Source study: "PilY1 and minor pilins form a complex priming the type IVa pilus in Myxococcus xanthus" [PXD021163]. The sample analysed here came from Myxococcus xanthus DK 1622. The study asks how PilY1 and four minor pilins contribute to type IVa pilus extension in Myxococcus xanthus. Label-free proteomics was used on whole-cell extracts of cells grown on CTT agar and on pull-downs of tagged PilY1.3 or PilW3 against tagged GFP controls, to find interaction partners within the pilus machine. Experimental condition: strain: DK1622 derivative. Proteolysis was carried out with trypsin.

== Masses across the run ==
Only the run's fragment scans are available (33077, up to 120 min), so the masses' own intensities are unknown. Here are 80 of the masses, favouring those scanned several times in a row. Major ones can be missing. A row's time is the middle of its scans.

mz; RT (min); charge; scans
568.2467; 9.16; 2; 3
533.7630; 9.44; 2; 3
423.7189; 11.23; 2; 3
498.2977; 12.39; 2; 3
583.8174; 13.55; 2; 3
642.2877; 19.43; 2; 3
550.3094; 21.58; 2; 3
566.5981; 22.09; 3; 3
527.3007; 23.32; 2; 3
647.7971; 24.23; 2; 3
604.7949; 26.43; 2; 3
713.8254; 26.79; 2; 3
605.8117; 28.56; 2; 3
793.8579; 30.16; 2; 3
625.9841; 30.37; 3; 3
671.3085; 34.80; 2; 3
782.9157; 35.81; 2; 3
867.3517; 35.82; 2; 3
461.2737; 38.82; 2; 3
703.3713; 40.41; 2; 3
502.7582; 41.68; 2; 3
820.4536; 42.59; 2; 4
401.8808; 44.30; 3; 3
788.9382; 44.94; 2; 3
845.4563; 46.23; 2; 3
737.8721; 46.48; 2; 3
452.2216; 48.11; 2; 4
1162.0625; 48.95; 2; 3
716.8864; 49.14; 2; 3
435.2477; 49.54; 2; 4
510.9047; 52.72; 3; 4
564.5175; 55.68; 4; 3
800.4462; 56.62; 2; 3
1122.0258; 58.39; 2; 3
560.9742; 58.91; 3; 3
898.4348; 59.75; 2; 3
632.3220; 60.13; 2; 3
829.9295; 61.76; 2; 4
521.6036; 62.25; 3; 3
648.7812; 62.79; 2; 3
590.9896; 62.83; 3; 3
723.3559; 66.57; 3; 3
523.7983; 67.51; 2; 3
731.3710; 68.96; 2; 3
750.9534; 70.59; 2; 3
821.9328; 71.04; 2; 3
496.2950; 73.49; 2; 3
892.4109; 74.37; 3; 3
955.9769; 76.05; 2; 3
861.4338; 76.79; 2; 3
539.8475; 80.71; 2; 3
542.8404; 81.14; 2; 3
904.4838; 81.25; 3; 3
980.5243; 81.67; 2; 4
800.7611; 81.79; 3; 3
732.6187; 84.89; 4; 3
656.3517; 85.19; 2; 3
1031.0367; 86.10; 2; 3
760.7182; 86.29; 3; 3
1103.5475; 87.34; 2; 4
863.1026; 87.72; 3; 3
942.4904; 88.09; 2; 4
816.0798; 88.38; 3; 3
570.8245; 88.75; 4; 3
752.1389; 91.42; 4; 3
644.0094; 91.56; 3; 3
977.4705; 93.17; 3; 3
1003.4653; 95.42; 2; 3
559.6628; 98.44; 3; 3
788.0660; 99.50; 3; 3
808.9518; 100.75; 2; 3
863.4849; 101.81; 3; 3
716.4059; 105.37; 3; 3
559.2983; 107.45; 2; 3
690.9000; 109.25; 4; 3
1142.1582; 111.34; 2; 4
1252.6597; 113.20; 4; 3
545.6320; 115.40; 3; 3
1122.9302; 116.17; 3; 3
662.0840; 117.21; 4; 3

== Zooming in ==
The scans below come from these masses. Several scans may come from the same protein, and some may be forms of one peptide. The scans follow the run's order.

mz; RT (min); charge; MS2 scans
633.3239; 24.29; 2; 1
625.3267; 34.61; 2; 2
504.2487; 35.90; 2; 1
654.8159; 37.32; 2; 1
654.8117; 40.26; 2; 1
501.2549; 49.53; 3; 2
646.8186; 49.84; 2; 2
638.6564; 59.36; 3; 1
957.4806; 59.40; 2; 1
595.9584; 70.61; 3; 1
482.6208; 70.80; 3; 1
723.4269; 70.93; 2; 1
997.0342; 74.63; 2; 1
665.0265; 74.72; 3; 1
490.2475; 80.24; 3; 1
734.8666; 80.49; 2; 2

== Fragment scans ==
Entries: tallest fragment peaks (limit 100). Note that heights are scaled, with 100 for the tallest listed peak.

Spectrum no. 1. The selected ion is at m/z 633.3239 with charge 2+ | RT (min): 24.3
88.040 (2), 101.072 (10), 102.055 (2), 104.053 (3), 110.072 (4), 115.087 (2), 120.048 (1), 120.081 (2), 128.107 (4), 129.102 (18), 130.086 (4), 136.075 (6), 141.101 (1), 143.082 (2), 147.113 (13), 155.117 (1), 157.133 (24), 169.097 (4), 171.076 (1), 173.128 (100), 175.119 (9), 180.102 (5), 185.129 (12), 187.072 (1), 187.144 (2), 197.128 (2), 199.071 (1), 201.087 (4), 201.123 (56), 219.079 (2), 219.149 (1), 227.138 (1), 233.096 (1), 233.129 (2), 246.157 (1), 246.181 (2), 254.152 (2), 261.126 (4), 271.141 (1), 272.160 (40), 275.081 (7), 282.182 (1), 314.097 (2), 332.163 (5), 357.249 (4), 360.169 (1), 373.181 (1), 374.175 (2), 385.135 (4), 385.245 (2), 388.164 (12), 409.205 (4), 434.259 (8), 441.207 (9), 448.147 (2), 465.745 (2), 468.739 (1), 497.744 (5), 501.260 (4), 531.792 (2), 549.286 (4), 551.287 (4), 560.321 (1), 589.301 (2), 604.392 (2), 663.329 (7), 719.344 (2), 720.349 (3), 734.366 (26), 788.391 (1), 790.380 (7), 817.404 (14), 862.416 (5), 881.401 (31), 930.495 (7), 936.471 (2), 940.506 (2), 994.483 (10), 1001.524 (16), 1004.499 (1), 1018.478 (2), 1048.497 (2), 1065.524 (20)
Assigned peaks: 147.113 y1 +K; 246.181 y2 +V; 434.259 y4 +ST; 549.286 y5 +D; 663.329 y6 +N; 734.366 y7 +A; 881.401 y8 +M[Oxidation]; 441.207 y8(2+); 994.483 y9 +I; 497.744 y9(2+); 1065.524 y10 +A; 201.123 b2 +TV; 272.160 b3 +A; 385.245 b4 +I; 129.102 y1-H2O; 130.086 y1-NH3; 817.404 y8-CH4SO; 409.205 y8-CH4SO(2+); 465.745 y9-CH4SO(2+); 1001.524 y10-CH4SO; 1048.497 y10-NH3; 254.152 b3-H2O; 173.128 a2; 357.249 a4; 157.133 internal AI-CO; 185.129 internal AI; 219.079 internal M[Oxidation]A; 233.129 internal IM[Oxidation]-CO; 261.126 internal IM[Oxidation]; 332.163 internal AIM[Oxidation]; 448.147 internal M[Oxidation]AND; 88.040 imm. D; 104.053 imm. M
Candidate sequences:
1. TVAIM[Oxidation]ANDSTVK, probability 0.99

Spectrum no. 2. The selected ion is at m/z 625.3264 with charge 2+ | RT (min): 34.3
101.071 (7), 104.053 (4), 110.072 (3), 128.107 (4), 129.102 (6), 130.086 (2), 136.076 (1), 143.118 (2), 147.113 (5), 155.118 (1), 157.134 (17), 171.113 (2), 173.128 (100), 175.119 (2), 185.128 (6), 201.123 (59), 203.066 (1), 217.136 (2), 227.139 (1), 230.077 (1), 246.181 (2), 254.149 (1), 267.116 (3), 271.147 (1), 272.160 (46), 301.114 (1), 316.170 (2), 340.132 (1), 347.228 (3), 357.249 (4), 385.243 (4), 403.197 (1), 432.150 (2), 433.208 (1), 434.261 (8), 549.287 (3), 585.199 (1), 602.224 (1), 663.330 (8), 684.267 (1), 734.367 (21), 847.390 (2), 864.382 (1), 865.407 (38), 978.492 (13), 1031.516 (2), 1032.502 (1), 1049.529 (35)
Relative to scan 1, this peptide measures about 15.99 Da lighter. Recurring here: that scan's b3, b4, y1, y2, y4, y5, y6 and y7. Moved by the same mass, divided by the ion's charge: that scan's y8 to 865.407, y8(2+) to 433.208, y9 to 978.492, y10 to 1049.529.
Assigned peaks: 147.113 y1 +K; 246.181 y2 +V; 347.228 y3 +T; 434.261 y4 +S; 549.287 y5 +D; 663.330 y6 +N; 734.367 y7 +A; 865.407 y8 +M; 433.208 y8(2+); 978.492 y9 +I; 1049.529 y10 +A; 201.123 b2 +TV; 272.160 b3 +A; 385.243 b4 +I; 129.102 y1-H2O; 130.086 y1-NH3; 847.390 y8-H2O; 1031.516 y10-H2O; 1032.502 y10-NH3; 254.149 b3-H2O; 173.128 a2; 357.249 a4; 143.118 internal VA-CO; 157.134 internal AI-CO; 171.113 internal VA; 185.128 internal AI; 203.066 internal DS; 230.077 internal ND; 301.114 internal AND; 316.170 internal AIM; 104.053 imm. M
Candidate sequences:
1. TVAIMANDSTVK, probability 0.99

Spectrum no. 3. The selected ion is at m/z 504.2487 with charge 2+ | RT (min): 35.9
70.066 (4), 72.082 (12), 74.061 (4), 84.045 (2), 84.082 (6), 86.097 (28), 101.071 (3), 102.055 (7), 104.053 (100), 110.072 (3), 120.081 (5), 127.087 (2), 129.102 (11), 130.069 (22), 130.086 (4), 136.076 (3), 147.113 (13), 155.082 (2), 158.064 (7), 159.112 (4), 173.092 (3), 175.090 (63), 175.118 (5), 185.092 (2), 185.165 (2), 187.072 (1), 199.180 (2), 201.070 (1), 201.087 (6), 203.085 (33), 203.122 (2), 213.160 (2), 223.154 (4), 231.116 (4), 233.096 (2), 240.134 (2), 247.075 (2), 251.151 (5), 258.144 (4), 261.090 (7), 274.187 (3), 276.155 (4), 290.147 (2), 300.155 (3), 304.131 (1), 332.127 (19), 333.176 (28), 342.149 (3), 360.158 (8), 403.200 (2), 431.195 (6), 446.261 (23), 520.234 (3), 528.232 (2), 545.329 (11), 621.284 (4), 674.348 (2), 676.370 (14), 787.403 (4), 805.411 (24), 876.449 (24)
Assigned peaks: 147.113 y1 +K; 276.155 y2 +E; 333.176 y3 +G; 446.261 y4 +I; 545.329 y5 +V; 676.370 y6 +M; 805.411 y7 +E; 876.449 y8 +A; 203.085 b2 +MA; 332.127 b3 +E; 129.102 y1-H2O; 130.086 y1-NH3; 258.144 y2-H2O; 787.403 y7-H2O; 175.090 a2; 304.131 a3; 173.092 internal AE-CO; 185.165 internal VI-CO; 187.072 internal GE; 201.087 internal AE; 203.122 internal MV-CO; 213.160 internal VI; 231.116 internal MV; 233.096 internal EM-CO; 261.090 internal EM; 300.155 internal IGE; 342.149 internal EMV-H2O; 360.158 internal EMV; 431.195 internal AEMV; 72.082 imm. V; 84.045 imm. E-H2O; 84.082 imm. K-NH3; 86.097 imm. L/I; 102.055 imm. E; 104.053 imm. M
Candidate sequences:
1. MAEMVIGEK, probability 0.99

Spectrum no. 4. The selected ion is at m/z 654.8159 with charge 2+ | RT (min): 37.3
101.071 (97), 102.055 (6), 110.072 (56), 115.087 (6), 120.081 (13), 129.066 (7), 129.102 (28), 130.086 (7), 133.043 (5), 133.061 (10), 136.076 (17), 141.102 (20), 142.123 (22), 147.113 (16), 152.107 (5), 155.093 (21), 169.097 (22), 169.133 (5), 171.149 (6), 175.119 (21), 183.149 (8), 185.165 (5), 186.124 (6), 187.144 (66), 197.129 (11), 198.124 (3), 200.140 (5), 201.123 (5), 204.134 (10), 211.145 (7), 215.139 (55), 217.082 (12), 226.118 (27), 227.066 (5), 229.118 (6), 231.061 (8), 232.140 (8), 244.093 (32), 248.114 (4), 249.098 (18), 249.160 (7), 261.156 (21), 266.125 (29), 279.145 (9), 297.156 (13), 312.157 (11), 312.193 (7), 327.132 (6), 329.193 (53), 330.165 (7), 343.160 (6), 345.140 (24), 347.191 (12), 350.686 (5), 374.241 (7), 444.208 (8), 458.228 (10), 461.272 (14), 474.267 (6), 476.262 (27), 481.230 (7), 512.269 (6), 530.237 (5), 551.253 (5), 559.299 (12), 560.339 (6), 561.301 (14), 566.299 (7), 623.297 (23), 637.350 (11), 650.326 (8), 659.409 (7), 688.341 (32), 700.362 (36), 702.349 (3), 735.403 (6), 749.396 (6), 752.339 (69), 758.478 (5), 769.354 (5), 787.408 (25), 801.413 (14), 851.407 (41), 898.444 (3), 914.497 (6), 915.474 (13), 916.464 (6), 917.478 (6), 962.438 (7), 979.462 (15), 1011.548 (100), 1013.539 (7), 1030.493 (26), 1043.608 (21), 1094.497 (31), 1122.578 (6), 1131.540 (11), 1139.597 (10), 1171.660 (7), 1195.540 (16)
Assigned peaks: 175.119 y1 +R; 232.140 y2 +G; 329.193 y3 +P; 476.262 y4 +F; 623.297 y5 +M[Oxidation]; 752.339 y6 +E; 851.407 y7 +V; 979.462 y8 +Q; 1094.497 y9 +D; 1195.540 y10 +T; 215.139 b2 +IT; 330.165 b3 +D; 458.228 b4 +Q; 559.299 y5-CH4SO; 688.341 y6-CH4SO; 787.408 y7-CH4SO; 915.474 y8-CH4SO; 481.230 y8-H2O(2+); 1030.493 y9-CH4SO; 1131.540 y10-CH4SO; 197.129 b2-H2O; 187.144 a2; 327.132 internal TDQ-H2O; 343.160 internal DQV; 345.140 internal TDQ; 444.208 internal TDQV; 101.071 imm. Q; 102.055 imm. E; 120.081 imm. F
Candidate sequences:
1. ITDQVEM[Oxidation]FPGR, probability 0.99

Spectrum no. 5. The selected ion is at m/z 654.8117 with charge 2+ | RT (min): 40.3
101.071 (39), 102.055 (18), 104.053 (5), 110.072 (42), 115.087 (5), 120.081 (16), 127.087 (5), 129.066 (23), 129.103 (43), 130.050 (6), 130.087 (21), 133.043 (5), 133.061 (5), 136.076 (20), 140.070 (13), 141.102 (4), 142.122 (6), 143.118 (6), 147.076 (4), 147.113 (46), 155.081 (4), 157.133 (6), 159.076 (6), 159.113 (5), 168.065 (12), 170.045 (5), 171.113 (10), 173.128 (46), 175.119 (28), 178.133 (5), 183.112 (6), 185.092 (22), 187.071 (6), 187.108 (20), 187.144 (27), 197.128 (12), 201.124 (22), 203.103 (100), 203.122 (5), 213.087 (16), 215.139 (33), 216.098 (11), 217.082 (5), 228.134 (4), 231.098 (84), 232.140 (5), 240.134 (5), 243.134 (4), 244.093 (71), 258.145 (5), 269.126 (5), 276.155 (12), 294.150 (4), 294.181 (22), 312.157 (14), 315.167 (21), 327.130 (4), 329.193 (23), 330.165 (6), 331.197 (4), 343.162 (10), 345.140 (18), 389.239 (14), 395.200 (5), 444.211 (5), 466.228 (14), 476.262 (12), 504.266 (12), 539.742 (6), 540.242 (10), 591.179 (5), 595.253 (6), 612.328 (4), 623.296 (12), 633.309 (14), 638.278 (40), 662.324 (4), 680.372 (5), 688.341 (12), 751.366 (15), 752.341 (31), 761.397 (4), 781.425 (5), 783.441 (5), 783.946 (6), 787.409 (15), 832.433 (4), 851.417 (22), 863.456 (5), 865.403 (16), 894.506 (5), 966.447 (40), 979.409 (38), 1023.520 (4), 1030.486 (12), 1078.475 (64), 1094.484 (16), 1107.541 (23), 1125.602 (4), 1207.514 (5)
Same precursor as scan 4, but 3 min later. Recurring here: scan 4's b3, y1, y2, y3, y4, y5, y6 and y9.
Assigned peaks: 175.119 y1 +R; 232.140 y2 +G; 329.193 y3 +P; 476.262 y4 +F; 623.296 y5 +M[Oxidation]; 752.341 y6 +E; 1094.484 y9 +DQV; 215.139 b2 +IT; 330.165 b3 +D; 688.341 y6-CH4SO; 787.409 y7-CH4SO; 197.128 b2-H2O; 187.144 a2; 101.071 imm. Q; 102.055 imm. E; 104.053 imm. M; 120.081 imm. F
Candidate sequences:
1. ITDQVEM[Oxidation]FPGR, probability 0.90

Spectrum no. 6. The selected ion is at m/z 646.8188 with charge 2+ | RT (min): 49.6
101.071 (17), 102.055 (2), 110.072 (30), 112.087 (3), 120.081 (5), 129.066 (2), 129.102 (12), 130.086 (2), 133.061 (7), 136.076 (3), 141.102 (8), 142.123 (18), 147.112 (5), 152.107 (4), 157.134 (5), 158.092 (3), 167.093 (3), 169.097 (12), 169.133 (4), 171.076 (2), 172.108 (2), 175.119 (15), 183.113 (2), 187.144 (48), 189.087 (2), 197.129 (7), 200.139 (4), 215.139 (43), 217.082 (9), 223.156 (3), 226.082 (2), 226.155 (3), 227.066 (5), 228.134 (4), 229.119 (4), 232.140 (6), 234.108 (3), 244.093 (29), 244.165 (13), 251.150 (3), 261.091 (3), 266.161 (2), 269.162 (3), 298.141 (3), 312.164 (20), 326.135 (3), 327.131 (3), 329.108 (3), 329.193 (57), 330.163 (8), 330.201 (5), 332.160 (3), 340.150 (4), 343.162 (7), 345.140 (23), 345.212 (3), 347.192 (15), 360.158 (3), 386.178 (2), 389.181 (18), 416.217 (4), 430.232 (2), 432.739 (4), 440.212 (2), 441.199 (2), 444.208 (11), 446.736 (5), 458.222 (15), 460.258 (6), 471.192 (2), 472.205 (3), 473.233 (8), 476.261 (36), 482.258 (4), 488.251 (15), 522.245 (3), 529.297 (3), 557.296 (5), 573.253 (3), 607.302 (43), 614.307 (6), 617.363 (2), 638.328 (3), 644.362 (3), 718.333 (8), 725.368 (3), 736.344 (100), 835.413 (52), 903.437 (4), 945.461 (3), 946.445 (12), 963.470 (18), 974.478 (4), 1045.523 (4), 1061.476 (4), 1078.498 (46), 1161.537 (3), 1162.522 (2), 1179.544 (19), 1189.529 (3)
Relative to scan 5, the neutral mass is about 15.99 Da lighter. Recurring here: that scan's b2, b3, y1, y2, y3 and y4. Shifted by that mass: scan 5's y5 to 607.302, y6 to 736.344, y9 to 1078.498.
Assigned peaks: 175.119 y1 +R; 232.140 y2 +G; 329.193 y3 +P; 476.261 y4 +F; 607.302 y5 +M; 736.344 y6 +E; 835.413 y7 +V; 963.470 y8 +Q; 1078.498 y9 +D; 1179.544 y10 +T; 215.139 b2 +IT; 330.163 b3 +D; 458.222 b4 +Q; 557.296 b5 +V; 158.092 y1-NH3; 312.164 y3-NH3; 718.333 y6-H2O; 945.461 y8-H2O; 473.233 y8-H2O(2+); 1061.476 y9-NH3; 1161.537 y10-H2O; 1162.522 y10-NH3; 197.129 b2-H2O; 440.212 b4-H2O; 441.199 b4-NH3; 187.144 a2; 430.232 a4; 529.297 a5; 189.087 internal TD-CO; 200.139 internal QV-CO; 217.082 internal TD; 228.134 internal QV; 229.119 internal VE; 244.093 internal DQ; 261.091 internal EM; 327.131 internal TDQ-H2O; 343.162 internal DQV; 345.140 internal TDQ; 360.158 internal VEM; 444.208 internal TDQV; 472.205 internal DQVE; 101.071 imm. Q; 102.055 imm. E; 112.087 imm. R-NH3; 120.081 imm. F
Candidate sequences:
1. ITDQVEMFPGR, probability 0.99

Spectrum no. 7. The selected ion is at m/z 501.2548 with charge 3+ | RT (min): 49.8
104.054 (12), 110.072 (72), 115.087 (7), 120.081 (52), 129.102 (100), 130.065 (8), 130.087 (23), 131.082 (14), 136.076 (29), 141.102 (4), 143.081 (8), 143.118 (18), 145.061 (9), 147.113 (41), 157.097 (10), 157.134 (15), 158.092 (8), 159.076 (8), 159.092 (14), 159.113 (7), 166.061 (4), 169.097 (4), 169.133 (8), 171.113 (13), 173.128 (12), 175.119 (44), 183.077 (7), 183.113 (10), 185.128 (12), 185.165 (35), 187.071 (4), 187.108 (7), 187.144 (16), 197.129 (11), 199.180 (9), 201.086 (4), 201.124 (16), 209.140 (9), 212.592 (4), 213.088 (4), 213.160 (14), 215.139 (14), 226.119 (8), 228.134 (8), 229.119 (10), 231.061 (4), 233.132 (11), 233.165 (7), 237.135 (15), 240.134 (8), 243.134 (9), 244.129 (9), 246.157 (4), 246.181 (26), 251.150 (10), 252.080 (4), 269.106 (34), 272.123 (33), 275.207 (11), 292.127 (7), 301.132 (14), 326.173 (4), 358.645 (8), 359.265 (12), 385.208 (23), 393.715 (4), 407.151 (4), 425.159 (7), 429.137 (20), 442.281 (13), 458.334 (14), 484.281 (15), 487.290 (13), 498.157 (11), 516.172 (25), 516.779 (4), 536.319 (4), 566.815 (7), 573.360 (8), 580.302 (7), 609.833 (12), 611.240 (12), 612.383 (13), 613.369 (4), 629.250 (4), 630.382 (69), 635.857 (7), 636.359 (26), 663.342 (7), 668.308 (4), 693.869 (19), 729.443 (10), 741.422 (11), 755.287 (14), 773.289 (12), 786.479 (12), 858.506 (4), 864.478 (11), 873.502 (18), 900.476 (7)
Assigned peaks: 147.113 y1 +K; 246.181 y2 +V; 359.265 y3 +L; 458.334 y4 +V; 573.360 y5 +D; 630.382 y6 +G; 729.443 y7 +V; 786.479 y8 +G; 873.502 y9 +S; 269.106 b2 +MH; 429.137 b3 +C[Carbamidomethyl]; 516.172 b4 +S; 629.250 b5 +I; 358.645 b6(2+) +S; 129.102 y1-H2O; 130.087 y1-NH3; 498.157 b4-H2O; 611.240 b5-H2O; 755.287 b7-H2O; 226.119 internal SGV-H2O; 244.129 internal SGV; 272.123 internal VGD; 385.208 internal GDVL; 104.054 imm. M; 110.072 imm. H
Candidate sequences:
1. MHC[Carbamidomethyl]SISGVGDVLVK, probability 0.99

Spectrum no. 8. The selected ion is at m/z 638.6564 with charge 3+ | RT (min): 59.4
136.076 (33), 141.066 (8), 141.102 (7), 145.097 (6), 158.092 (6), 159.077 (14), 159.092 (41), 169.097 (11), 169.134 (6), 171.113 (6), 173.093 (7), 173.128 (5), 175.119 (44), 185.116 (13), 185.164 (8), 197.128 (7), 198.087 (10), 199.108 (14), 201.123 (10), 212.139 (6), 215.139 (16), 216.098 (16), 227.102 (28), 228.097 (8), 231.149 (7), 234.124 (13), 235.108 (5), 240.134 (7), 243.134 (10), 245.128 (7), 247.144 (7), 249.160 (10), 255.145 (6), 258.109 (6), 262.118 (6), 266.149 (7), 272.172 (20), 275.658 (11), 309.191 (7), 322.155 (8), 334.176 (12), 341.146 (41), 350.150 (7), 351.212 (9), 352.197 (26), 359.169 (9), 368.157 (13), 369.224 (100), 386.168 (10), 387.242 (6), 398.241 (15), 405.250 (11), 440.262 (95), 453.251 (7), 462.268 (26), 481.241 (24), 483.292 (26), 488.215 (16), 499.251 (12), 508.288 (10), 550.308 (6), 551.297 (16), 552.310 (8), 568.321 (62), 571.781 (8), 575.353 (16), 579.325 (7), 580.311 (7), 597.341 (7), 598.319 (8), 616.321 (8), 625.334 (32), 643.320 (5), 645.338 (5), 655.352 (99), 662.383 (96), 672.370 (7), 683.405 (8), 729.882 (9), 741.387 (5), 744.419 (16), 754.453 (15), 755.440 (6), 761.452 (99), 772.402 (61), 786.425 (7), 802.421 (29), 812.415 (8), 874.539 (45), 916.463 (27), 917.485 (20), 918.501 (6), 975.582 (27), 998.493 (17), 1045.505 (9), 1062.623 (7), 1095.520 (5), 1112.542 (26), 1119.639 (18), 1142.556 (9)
Assigned peaks: 175.119 y1 +R; 272.172 y2 +P; 369.224 y3 +P; 185.116 y3(2+); 440.262 y4 +A; 568.321 y5 +Q; 655.352 y6 +S; 802.421 y7 +F; 916.463 y8 +N; 1045.505 y9 +E; 1142.556 y10 +P; 571.781 y10(2+); 405.250 b3 +KYI; 462.268 b4 +G; 625.334 b5 +Y; 772.402 b6 +F; 998.493 b8 +PE; 1112.542 b9 +N; 158.092 y1-NH3; 255.145 y2-NH3; 351.212 y3-H2O; 352.197 y3-NH3; 551.297 y5-NH3; 387.242 b3-H2O; 1095.520 b9-NH3; 597.341 a5; 141.102 internal AP-CO; 169.097 internal AP; 171.113 internal IG; 198.087 internal SQ-H2O; 199.108 internal PE-CO; 216.098 internal SQ; 227.102 internal PE; 234.124 internal NF-CO; 235.108 internal FS; 245.128 internal FP; 262.118 internal NF; 266.149 internal APP; 334.176 internal YIG; 341.146 internal PEN; 368.157 internal GYF; 481.241 internal IGYF; 488.215 internal FPEN; 136.076 imm. Y
Candidate sequences:
1. KYIGYFPENFSQAPPR, probability 0.99

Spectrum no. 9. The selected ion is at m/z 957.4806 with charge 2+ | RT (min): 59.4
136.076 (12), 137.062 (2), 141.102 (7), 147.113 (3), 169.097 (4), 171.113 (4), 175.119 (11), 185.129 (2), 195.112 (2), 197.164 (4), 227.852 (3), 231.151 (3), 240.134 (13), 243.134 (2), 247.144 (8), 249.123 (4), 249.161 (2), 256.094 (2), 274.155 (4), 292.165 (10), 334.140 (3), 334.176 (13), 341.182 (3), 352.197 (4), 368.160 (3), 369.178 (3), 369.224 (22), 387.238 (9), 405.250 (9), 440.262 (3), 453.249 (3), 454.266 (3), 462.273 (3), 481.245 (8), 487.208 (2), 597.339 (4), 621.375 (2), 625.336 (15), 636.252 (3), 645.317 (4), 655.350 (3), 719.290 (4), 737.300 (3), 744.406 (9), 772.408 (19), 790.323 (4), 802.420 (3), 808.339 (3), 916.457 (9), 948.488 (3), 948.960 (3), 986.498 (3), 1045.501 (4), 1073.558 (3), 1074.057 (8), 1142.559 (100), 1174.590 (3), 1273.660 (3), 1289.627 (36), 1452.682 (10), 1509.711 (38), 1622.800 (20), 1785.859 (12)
The same neutral mass as scan 8, at another charge and at about the same time. The peaks in common include scan 8's y1, y3, y4, y6, y7, y8, y9 and y10.
Assigned peaks: 175.119 y1 +R; 369.224 y3 +PP; 440.262 y4 +A; 655.350 y6 +SQ; 802.420 y7 +F; 916.457 y8 +N; 1045.501 y9 +E; 1142.559 y10 +P; 1289.627 y11 +F; 645.317 y11(2+); 1452.682 y12 +Y; 1509.711 y13 +G; 1622.800 y14 +I; 1785.859 y15 +Y; 292.165 b2 +KY; 405.250 b3 +I; 462.273 b4 +G; 625.336 b5 +Y; 772.408 b6 +F; 352.197 y3-NH3; 274.155 b2-H2O; 387.238 b3-H2O; 597.339 a5; 744.406 a6; 948.960 parent-NH3(2+); 141.102 internal AP-CO; 169.097 internal AP; 171.113 internal IG; 195.112 internal PP; 334.176 internal YIG; 368.160 internal GYF; 481.245 internal IGYF; 136.076 imm. Y
Candidate sequences:
1. KYIGYFPENFSQAPPR, probability 0.99

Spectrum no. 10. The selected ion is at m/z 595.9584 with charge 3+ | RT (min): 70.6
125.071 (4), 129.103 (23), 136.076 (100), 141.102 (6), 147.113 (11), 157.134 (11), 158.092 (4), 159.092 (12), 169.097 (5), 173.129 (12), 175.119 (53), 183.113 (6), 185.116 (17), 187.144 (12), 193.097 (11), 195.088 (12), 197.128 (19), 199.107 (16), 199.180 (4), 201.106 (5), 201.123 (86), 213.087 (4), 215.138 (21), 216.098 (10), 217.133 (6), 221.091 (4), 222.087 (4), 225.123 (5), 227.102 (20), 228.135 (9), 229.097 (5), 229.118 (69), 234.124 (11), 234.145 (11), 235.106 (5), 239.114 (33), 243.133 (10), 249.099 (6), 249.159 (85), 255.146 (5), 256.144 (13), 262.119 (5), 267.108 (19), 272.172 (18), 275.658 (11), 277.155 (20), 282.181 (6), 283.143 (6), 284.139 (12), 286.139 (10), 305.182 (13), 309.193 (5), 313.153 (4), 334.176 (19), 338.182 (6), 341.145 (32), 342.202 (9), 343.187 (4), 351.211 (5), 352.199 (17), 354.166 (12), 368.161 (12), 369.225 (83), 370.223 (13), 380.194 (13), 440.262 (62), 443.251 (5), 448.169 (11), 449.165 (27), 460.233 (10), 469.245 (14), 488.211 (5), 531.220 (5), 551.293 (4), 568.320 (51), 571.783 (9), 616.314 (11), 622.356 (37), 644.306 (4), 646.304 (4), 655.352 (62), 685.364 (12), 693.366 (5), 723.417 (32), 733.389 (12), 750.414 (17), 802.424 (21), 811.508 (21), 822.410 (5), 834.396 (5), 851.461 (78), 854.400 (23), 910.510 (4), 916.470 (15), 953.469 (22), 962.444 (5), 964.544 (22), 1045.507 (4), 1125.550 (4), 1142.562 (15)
Against scan 9, the neutral mass is about 128.09 Da lighter. Recurring here: scan 9's y1, y3, y4, y6, y7, y8, y9 and y10. Shifted by that mass: scan 9's b3 to 277.155 (b2 here), b4 to 334.176 (b3 here), b6 to 644.306 (b5 here).
Assigned peaks: 175.119 y1 +R; 272.172 y2 +P; 369.225 y3 +P; 185.116 y3(2+); 440.262 y4 +A; 568.320 y5 +Q; 655.352 y6 +S; 802.424 y7 +F; 916.470 y8 +N; 1045.507 y9 +E; 1142.562 y10 +P; 571.783 y10(2+); 277.155 b2 +YI; 334.176 b3 +G; 644.306 b5 +YF; 158.092 y1-NH3; 255.146 y2-NH3; 351.211 y3-H2O; 352.199 y3-NH3; 551.293 y5-NH3; 249.159 a2; 616.314 a5; 341.145 internal PEN; 368.161 internal GYF; 488.211 internal FPEN; 136.076 imm. Y
Candidate sequences:
1. YIGYFPENFSQAPPR, probability 0.99

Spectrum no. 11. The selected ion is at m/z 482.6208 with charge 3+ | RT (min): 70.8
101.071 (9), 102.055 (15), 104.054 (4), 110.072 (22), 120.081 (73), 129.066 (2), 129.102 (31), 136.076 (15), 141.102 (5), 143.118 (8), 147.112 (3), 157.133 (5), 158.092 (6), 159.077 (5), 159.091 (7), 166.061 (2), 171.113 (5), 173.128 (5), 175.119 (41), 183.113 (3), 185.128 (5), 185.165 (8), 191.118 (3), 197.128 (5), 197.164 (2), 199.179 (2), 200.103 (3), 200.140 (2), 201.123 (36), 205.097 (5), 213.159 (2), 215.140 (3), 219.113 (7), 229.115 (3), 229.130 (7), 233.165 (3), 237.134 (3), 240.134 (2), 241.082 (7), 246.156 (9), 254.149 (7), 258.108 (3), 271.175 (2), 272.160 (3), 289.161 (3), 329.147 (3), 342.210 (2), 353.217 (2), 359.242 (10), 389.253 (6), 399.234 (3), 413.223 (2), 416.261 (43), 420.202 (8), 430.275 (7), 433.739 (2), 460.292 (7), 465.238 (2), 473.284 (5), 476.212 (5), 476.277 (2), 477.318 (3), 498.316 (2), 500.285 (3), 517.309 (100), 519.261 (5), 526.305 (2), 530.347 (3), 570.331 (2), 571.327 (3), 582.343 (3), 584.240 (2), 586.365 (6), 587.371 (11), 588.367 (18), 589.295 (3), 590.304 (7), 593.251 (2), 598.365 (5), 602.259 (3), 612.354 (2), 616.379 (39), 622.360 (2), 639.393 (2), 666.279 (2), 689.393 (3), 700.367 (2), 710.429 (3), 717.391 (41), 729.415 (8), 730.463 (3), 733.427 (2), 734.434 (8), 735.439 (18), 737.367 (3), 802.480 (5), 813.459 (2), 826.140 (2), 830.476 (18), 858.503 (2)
Assigned peaks: 175.119 y1 +R; 246.156 y2 +A; 359.242 y3 +L; 416.261 y4 +G; 517.309 y5 +T; 616.379 y6 +V; 858.503 y8 +EL; 389.253 b3 +KLF; 460.292 b4 +A; 717.391 b6 +QE; 830.476 b7 +L; 158.092 y1-NH3; 229.130 y2-NH3; 342.210 y3-NH3; 399.234 y4-NH3; 500.285 y5-NH3; 598.365 y6-H2O; 571.327 b5-NH3; 700.367 b6-NH3; 689.393 a6; 802.480 a7; 143.118 internal GL-CO; 157.133 internal LA-CO; 159.077 internal TG; 171.113 internal GL; 173.128 internal VT-CO; 183.113 internal VT-H2O; 185.128 internal LA; 185.165 internal LV-CO; 191.118 internal FA-CO; 200.103 internal AQ; 201.123 internal VT; 213.159 internal LV; 219.113 internal FA; 254.149 internal TGL-H2O; 258.108 internal QE; 272.160 internal TGL; 329.147 internal AQE; 476.212 internal FAQE; 101.071 imm. Q; 102.055 imm. E; 120.081 imm. F
Candidate sequences:
1. KLFAQELVTGLAR, probability 0.99

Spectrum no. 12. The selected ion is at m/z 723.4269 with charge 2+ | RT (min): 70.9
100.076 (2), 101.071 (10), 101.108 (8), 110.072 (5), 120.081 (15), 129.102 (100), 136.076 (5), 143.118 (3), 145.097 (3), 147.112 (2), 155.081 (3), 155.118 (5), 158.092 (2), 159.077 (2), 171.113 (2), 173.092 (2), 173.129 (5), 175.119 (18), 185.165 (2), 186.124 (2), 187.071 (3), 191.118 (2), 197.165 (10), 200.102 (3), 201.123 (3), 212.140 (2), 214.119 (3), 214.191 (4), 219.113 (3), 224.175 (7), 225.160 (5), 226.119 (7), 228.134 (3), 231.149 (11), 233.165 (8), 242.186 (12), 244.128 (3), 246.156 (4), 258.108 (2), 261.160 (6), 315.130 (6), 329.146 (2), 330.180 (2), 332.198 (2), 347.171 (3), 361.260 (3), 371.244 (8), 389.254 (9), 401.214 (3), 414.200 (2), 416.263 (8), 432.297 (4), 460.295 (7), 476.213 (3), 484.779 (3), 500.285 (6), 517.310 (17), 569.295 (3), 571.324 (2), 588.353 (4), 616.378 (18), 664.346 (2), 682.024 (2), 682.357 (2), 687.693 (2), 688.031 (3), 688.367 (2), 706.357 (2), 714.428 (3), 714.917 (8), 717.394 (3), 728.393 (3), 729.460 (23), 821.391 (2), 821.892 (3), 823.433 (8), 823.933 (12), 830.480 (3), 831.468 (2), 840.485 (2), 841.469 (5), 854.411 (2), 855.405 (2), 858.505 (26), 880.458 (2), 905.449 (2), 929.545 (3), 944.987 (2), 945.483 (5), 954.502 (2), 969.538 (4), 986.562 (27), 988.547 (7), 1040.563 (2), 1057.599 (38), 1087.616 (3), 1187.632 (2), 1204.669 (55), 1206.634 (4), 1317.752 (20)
The same neutral mass as scan 11, in a different charge state and at about the same time. Recurring here: that scan's b6, b7, y1, y2, y4, y5, y6 and y8.
Assigned peaks: 175.119 y1 +R; 246.156 y2 +A; 416.263 y4 +GL; 517.310 y5 +T; 616.378 y6 +V; 729.460 y7 +L; 858.505 y8 +E; 986.562 y9 +Q; 1057.599 y10 +A; 1204.669 y11 +F; 1317.752 y12 +L; 242.186 b2 +KL; 389.254 b3 +F; 460.295 b4 +A; 588.353 b5 +Q; 717.394 b6 +E; 830.480 b7 +L; 929.545 b8 +V; 1087.616 b10 +TG; 158.092 y1-NH3; 500.285 y5-NH3; 969.538 y9-NH3; 484.779 y9-H2O(2+); 1187.632 y11-NH3; 224.175 b2-H2O; 225.160 b2-NH3; 371.244 b3-H2O; 571.324 b5-NH3; 101.108 a1; 214.191 a2; 361.260 a3; 432.297 a4; 714.428 parent-H2O(2+); 714.917 parent-NH3(2+); 143.118 internal GL-CO; 159.077 internal TG; 171.113 internal GL; 173.129 internal VT-CO; 191.118 internal FA-CO; 200.102 internal AQ; 201.123 internal VT; 219.113 internal FA; 233.165 internal LF-CO; 258.108 internal QE; 261.160 internal LF; 329.146 internal AQE; 332.198 internal LFA; 347.171 internal FAQ; 476.213 internal FAQE; 101.071 imm. Q; 120.081 imm. F
Candidate sequences:
1. KLFAQELVTGLAR, probability 0.99

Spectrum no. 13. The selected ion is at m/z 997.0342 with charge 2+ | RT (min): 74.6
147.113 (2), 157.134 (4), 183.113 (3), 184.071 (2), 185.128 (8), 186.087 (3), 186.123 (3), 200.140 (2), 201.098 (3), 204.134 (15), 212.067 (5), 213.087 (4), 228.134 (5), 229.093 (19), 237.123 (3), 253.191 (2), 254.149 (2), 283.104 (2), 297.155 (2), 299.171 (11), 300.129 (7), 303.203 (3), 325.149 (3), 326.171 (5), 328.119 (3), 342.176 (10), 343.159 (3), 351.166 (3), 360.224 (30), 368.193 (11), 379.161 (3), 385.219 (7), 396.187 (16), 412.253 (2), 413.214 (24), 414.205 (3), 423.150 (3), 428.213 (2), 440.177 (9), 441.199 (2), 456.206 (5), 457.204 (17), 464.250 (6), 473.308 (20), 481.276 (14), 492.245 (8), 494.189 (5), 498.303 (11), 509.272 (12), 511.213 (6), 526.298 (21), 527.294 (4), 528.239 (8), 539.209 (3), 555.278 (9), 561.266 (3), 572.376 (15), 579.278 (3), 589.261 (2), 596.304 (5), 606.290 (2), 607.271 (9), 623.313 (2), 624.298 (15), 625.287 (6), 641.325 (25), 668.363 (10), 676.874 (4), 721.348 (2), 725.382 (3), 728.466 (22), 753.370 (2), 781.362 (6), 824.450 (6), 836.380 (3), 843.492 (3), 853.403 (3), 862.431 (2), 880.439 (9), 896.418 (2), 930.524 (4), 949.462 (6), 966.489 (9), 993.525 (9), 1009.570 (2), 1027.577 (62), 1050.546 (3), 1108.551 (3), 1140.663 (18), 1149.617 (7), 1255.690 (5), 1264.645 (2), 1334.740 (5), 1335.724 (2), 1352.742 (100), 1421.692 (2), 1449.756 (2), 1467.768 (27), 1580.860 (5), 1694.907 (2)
Assigned peaks: 147.113 y1 +K; 204.134 y2 +G; 303.203 y3 +V; 360.224 y4 +G; 473.308 y5 +I; 572.376 y6 +V; 728.466 y8 +GV; 843.492 y9 +D; 930.524 y10 +S; 1027.577 y11 +P; 1140.663 y12 +L; 1255.690 y13 +D; 1352.742 y14 +P; 676.874 y14(2+); 1467.768 y15 +D; 1580.860 y16 +L; 1694.907 y17 +N; 185.128 b2 +LA; 299.171 b3 +N; 413.214 b4 +N; 526.298 b5 +L; 641.325 b6 +D; 853.403 b8 +PD; 966.489 b9 +L; 1421.692 b14; 186.123 y2-H2O; 1009.570 y11-H2O; 1334.740 y14-H2O; 1335.724 y14-NH3; 668.363 y14-NH3(2+); 1449.756 y15-H2O; 725.382 y15-H2O(2+); 396.187 b4-NH3; 509.272 b5-NH3; 623.313 b6-H2O; 624.298 b6-NH3; 721.348 b7-NH3; 836.380 b8-NH3; 949.462 b9-NH3; 157.134 a2; 385.219 a4; 498.303 a5; 186.087 internal AN; 200.140 internal NL-CO; 201.098 internal NN-CO; 213.087 internal DP; 228.134 internal NL; 229.093 internal NN; 300.129 internal ANN; 326.171 internal LDP; 342.176 internal NNL; 343.159 internal NLD; 441.199 internal LDPD; 456.206 internal PSDGV; 457.204 internal NNLD; 555.278 internal PSDGVV
Candidate sequences:
1. LANNLDPDLPSDGVVIGVGK, probability 0.99

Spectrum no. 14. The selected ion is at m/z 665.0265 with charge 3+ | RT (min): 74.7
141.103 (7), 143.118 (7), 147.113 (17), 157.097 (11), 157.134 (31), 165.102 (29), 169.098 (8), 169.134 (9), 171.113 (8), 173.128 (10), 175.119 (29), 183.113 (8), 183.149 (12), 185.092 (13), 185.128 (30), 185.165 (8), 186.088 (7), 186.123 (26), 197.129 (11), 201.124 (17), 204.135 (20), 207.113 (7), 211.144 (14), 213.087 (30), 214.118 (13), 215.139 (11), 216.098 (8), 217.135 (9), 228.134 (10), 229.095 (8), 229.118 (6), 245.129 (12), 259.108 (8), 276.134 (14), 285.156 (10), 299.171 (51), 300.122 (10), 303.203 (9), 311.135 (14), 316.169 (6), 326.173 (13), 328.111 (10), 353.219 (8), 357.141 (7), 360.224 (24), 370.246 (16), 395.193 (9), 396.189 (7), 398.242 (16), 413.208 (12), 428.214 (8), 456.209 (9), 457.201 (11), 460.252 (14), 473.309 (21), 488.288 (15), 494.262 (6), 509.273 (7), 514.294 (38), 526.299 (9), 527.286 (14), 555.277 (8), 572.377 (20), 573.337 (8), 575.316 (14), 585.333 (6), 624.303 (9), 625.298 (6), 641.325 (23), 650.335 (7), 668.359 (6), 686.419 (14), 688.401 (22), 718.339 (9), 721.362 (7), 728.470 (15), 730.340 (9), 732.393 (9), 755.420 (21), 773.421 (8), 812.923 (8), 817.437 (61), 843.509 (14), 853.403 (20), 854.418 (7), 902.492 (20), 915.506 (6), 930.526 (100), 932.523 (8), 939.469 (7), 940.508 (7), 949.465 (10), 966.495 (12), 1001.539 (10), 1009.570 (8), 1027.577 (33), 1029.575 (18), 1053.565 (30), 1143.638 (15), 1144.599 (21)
Same neutral mass as scan 13, in a different charge state and at about the same time. The peaks in common include that scan's y2, y3, y4, y5, y6, y8, y10 and y11.
Assigned peaks: 147.113 y1 +K; 204.135 y2 +G; 303.203 y3 +V; 360.224 y4 +G; 473.309 y5 +I; 572.377 y6 +V; 728.470 y8 +GV; 930.526 y10 +SD; 1027.577 y11 +P; 514.294 y11(2+); 185.128 b2 +LA; 299.171 b3 +N; 526.299 b5 +NL; 641.325 b6 +D; 853.403 b8 +PD; 966.495 b9 +L; 186.123 y2-H2O; 1009.570 y11-H2O; 668.359 y14-NH3(2+); 396.189 b4-NH3; 509.273 b5-NH3; 624.303 b6-NH3; 949.465 b9-NH3; 157.134 a2; 214.118 internal GVG; 300.122 internal PSD; 326.173 internal LDP; 328.111 internal DPD; 357.141 internal PSDG; 456.209 internal PSDGV; 457.201 internal NNLD; 555.277 internal PSDGVV
Candidate sequences:
1. LANNLDPDLPSDGVVIGVGK, probability 0.99

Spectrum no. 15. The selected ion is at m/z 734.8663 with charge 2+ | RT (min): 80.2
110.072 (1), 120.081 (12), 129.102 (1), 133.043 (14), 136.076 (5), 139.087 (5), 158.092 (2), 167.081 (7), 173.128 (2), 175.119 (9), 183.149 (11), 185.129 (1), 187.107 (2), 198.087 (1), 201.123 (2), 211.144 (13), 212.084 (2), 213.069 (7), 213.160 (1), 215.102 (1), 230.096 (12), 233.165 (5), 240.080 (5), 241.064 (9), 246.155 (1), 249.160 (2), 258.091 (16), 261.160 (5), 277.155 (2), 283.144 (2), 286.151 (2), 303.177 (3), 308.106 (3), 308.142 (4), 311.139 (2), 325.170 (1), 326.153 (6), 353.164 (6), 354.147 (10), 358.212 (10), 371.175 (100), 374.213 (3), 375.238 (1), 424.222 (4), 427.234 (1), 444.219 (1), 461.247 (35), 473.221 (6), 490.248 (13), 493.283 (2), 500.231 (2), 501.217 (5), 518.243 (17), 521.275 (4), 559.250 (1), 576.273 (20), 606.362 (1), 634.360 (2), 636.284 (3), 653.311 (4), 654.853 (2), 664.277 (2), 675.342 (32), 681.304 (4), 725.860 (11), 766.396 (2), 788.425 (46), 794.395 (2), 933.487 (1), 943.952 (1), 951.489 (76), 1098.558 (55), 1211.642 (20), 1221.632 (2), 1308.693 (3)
Assigned peaks: 175.119 y1 +R; 246.155 y2 +A; 303.177 y3 +G; 374.213 y4 +A; 461.247 y5 +S; 576.273 y6 +D; 675.342 y7 +V; 788.425 y8 +L; 951.489 y9 +Y; 1098.558 y10 +F; 1211.642 y11 +L; 1308.693 y12 +P; 654.853 y12(2+); 258.091 b2 +C[Carbamidomethyl]P; 371.175 b3 +L; 518.243 b4 +F; 681.304 b5 +Y; 794.395 b6 +L; 158.092 y1-NH3; 286.151 y3-NH3; 444.219 y5-NH3; 559.250 y6-NH3; 933.487 y9-H2O; 240.080 b2-H2O; 353.164 b3-H2O; 500.231 b4-H2O; 133.043 a1; 230.096 a2; 490.248 a4; 653.311 a5; 766.396 a6; 725.860 parent-H2O(2+); 183.149 internal PL-CO; 187.107 internal VD-CO; 211.144 internal PL; 213.160 internal LV; 215.102 internal VD; 233.165 internal LF-CO; 249.160 internal YL-CO; 261.160 internal LF; 277.155 internal YL; 283.144 internal FY-CO; 311.139 internal FY; 358.212 internal PLF; 424.222 internal LFY; 521.275 internal PLFY; 634.360 internal PLFYL; 120.081 imm. F; 136.076 imm. Y
Candidate sequences:
1. C[Carbamidomethyl]PLFYLVDSAGAR, probability 0.99

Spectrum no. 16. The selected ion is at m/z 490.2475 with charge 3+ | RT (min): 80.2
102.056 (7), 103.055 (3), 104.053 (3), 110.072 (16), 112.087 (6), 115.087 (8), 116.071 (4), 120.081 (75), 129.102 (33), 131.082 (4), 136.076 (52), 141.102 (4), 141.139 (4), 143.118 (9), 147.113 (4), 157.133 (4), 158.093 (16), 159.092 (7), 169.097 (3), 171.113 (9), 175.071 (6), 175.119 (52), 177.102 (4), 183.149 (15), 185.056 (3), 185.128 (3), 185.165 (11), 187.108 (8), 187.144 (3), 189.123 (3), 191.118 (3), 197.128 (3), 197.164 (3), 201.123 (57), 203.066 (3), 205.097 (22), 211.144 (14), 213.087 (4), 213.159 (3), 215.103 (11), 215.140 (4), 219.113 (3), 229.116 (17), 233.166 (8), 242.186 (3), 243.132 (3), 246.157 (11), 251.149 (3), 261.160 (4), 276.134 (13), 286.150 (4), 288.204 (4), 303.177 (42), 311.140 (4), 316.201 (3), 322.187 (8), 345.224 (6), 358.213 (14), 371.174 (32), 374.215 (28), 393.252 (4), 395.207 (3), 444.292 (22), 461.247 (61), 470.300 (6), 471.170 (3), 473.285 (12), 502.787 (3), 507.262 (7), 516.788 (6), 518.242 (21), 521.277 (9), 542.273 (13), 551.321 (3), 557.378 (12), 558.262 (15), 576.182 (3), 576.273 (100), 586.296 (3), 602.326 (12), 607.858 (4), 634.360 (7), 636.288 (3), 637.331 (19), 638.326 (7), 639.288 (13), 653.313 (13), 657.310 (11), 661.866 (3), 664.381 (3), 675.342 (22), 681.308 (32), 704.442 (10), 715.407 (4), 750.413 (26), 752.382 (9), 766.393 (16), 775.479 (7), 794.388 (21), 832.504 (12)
The same neutral mass as scan 15, in a different charge state and at about the same time. Recurring here: scan 15's b6, y1, y2, y3, y4, y5, y6 and y7.
Assigned peaks: 175.119 y1 +R; 246.157 y2 +A; 303.177 y3 +G; 374.215 y4 +A; 461.247 y5 +S; 576.273 y6 +D; 675.342 y7 +V; 371.174 b3 +C[Carbamidomethyl]PL; 518.242 b4 +F; 681.308 b5 +Y; 794.388 b6 +L; 158.093 y1-NH3; 286.150 y3-NH3; 558.262 y6-H2O; 653.313 a5; 766.393 a6; 175.071 internal DS-CO; 183.149 internal PL-CO; 185.056 internal DS-H2O; 185.165 internal LV-CO; 187.108 internal VD-CO; 203.066 internal DS; 211.144 internal PL; 213.159 internal LV; 215.103 internal VD; 233.166 internal LF-CO; 261.160 internal LF; 311.140 internal FY; 358.213 internal PLF; 521.277 internal PLFY; 634.360 internal PLFYL; 112.087 imm. R-NH3; 120.081 imm. F; 136.076 imm. Y
Candidate sequences:
1. C[Carbamidomethyl]PLFYLVDSAGAR, probability 0.99

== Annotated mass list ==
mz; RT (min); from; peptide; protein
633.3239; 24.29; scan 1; TVAIM[Oxidation]ANDSTVK; Carboxyl transferase domain protein (Q1D5Y2)
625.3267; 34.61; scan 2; TVAIMANDSTVK; Carboxyl transferase domain protein (Q1D5Y2)
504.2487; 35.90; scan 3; MAEMVIGEK; Carboxyl transferase domain protein (Q1D5Y2)
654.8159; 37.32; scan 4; ITDQVEM[Oxidation]FPGR; Carboxyl transferase domain protein (Q1D5Y2)
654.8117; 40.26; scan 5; ITDQVEM[Oxidation]FPGR; Carboxyl transferase domain protein (Q1D5Y2)
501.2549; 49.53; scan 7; MHC[Carbamidomethyl]SISGVGDVLVK; Carboxyl transferase domain protein (Q1D5Y2)
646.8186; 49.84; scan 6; ITDQVEMFPGR; Carboxyl transferase domain protein (Q1D5Y2)
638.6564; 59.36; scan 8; KYIGYFPENFSQAPPR; Carboxyl transferase domain protein (Q1D5Y2)
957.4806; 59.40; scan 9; KYIGYFPENFSQAPPR; Carboxyl transferase domain protein (Q1D5Y2)
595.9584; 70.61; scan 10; YIGYFPENFSQAPPR; Carboxyl transferase domain protein (Q1D5Y2)
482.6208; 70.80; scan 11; KLFAQELVTGLAR; Carboxyl transferase domain protein (Q1D5Y2)
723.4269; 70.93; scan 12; KLFAQELVTGLAR; Carboxyl transferase domain protein (Q1D5Y2)
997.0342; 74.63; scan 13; LANNLDPDLPSDGVVIGVGK; Carboxyl transferase domain protein (Q1D5Y2)
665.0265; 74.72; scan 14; LANNLDPDLPSDGVVIGVGK; Carboxyl transferase domain protein (Q1D5Y2)
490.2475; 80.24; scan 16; C[Carbamidomethyl]PLFYLVDSAGAR; Carboxyl transferase domain protein (Q1D5Y2)
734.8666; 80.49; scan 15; C[Carbamidomethyl]PLFYLVDSAGAR; Carboxyl transferase domain protein (Q1D5Y2)

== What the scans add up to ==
- Scans 1, 2, 3, 4, 5, 6, 7, 8, 9, 10, 11, 12, 13, 14, 15 and 16: 9 peptides of Carboxyl transferase domain protein (MXAN_3759, Q1D5Y2). These scans cover residues 57-76, 81-92, 116-139, 196-204, 215-228, 239-254 and 299-311 of its 513 residues.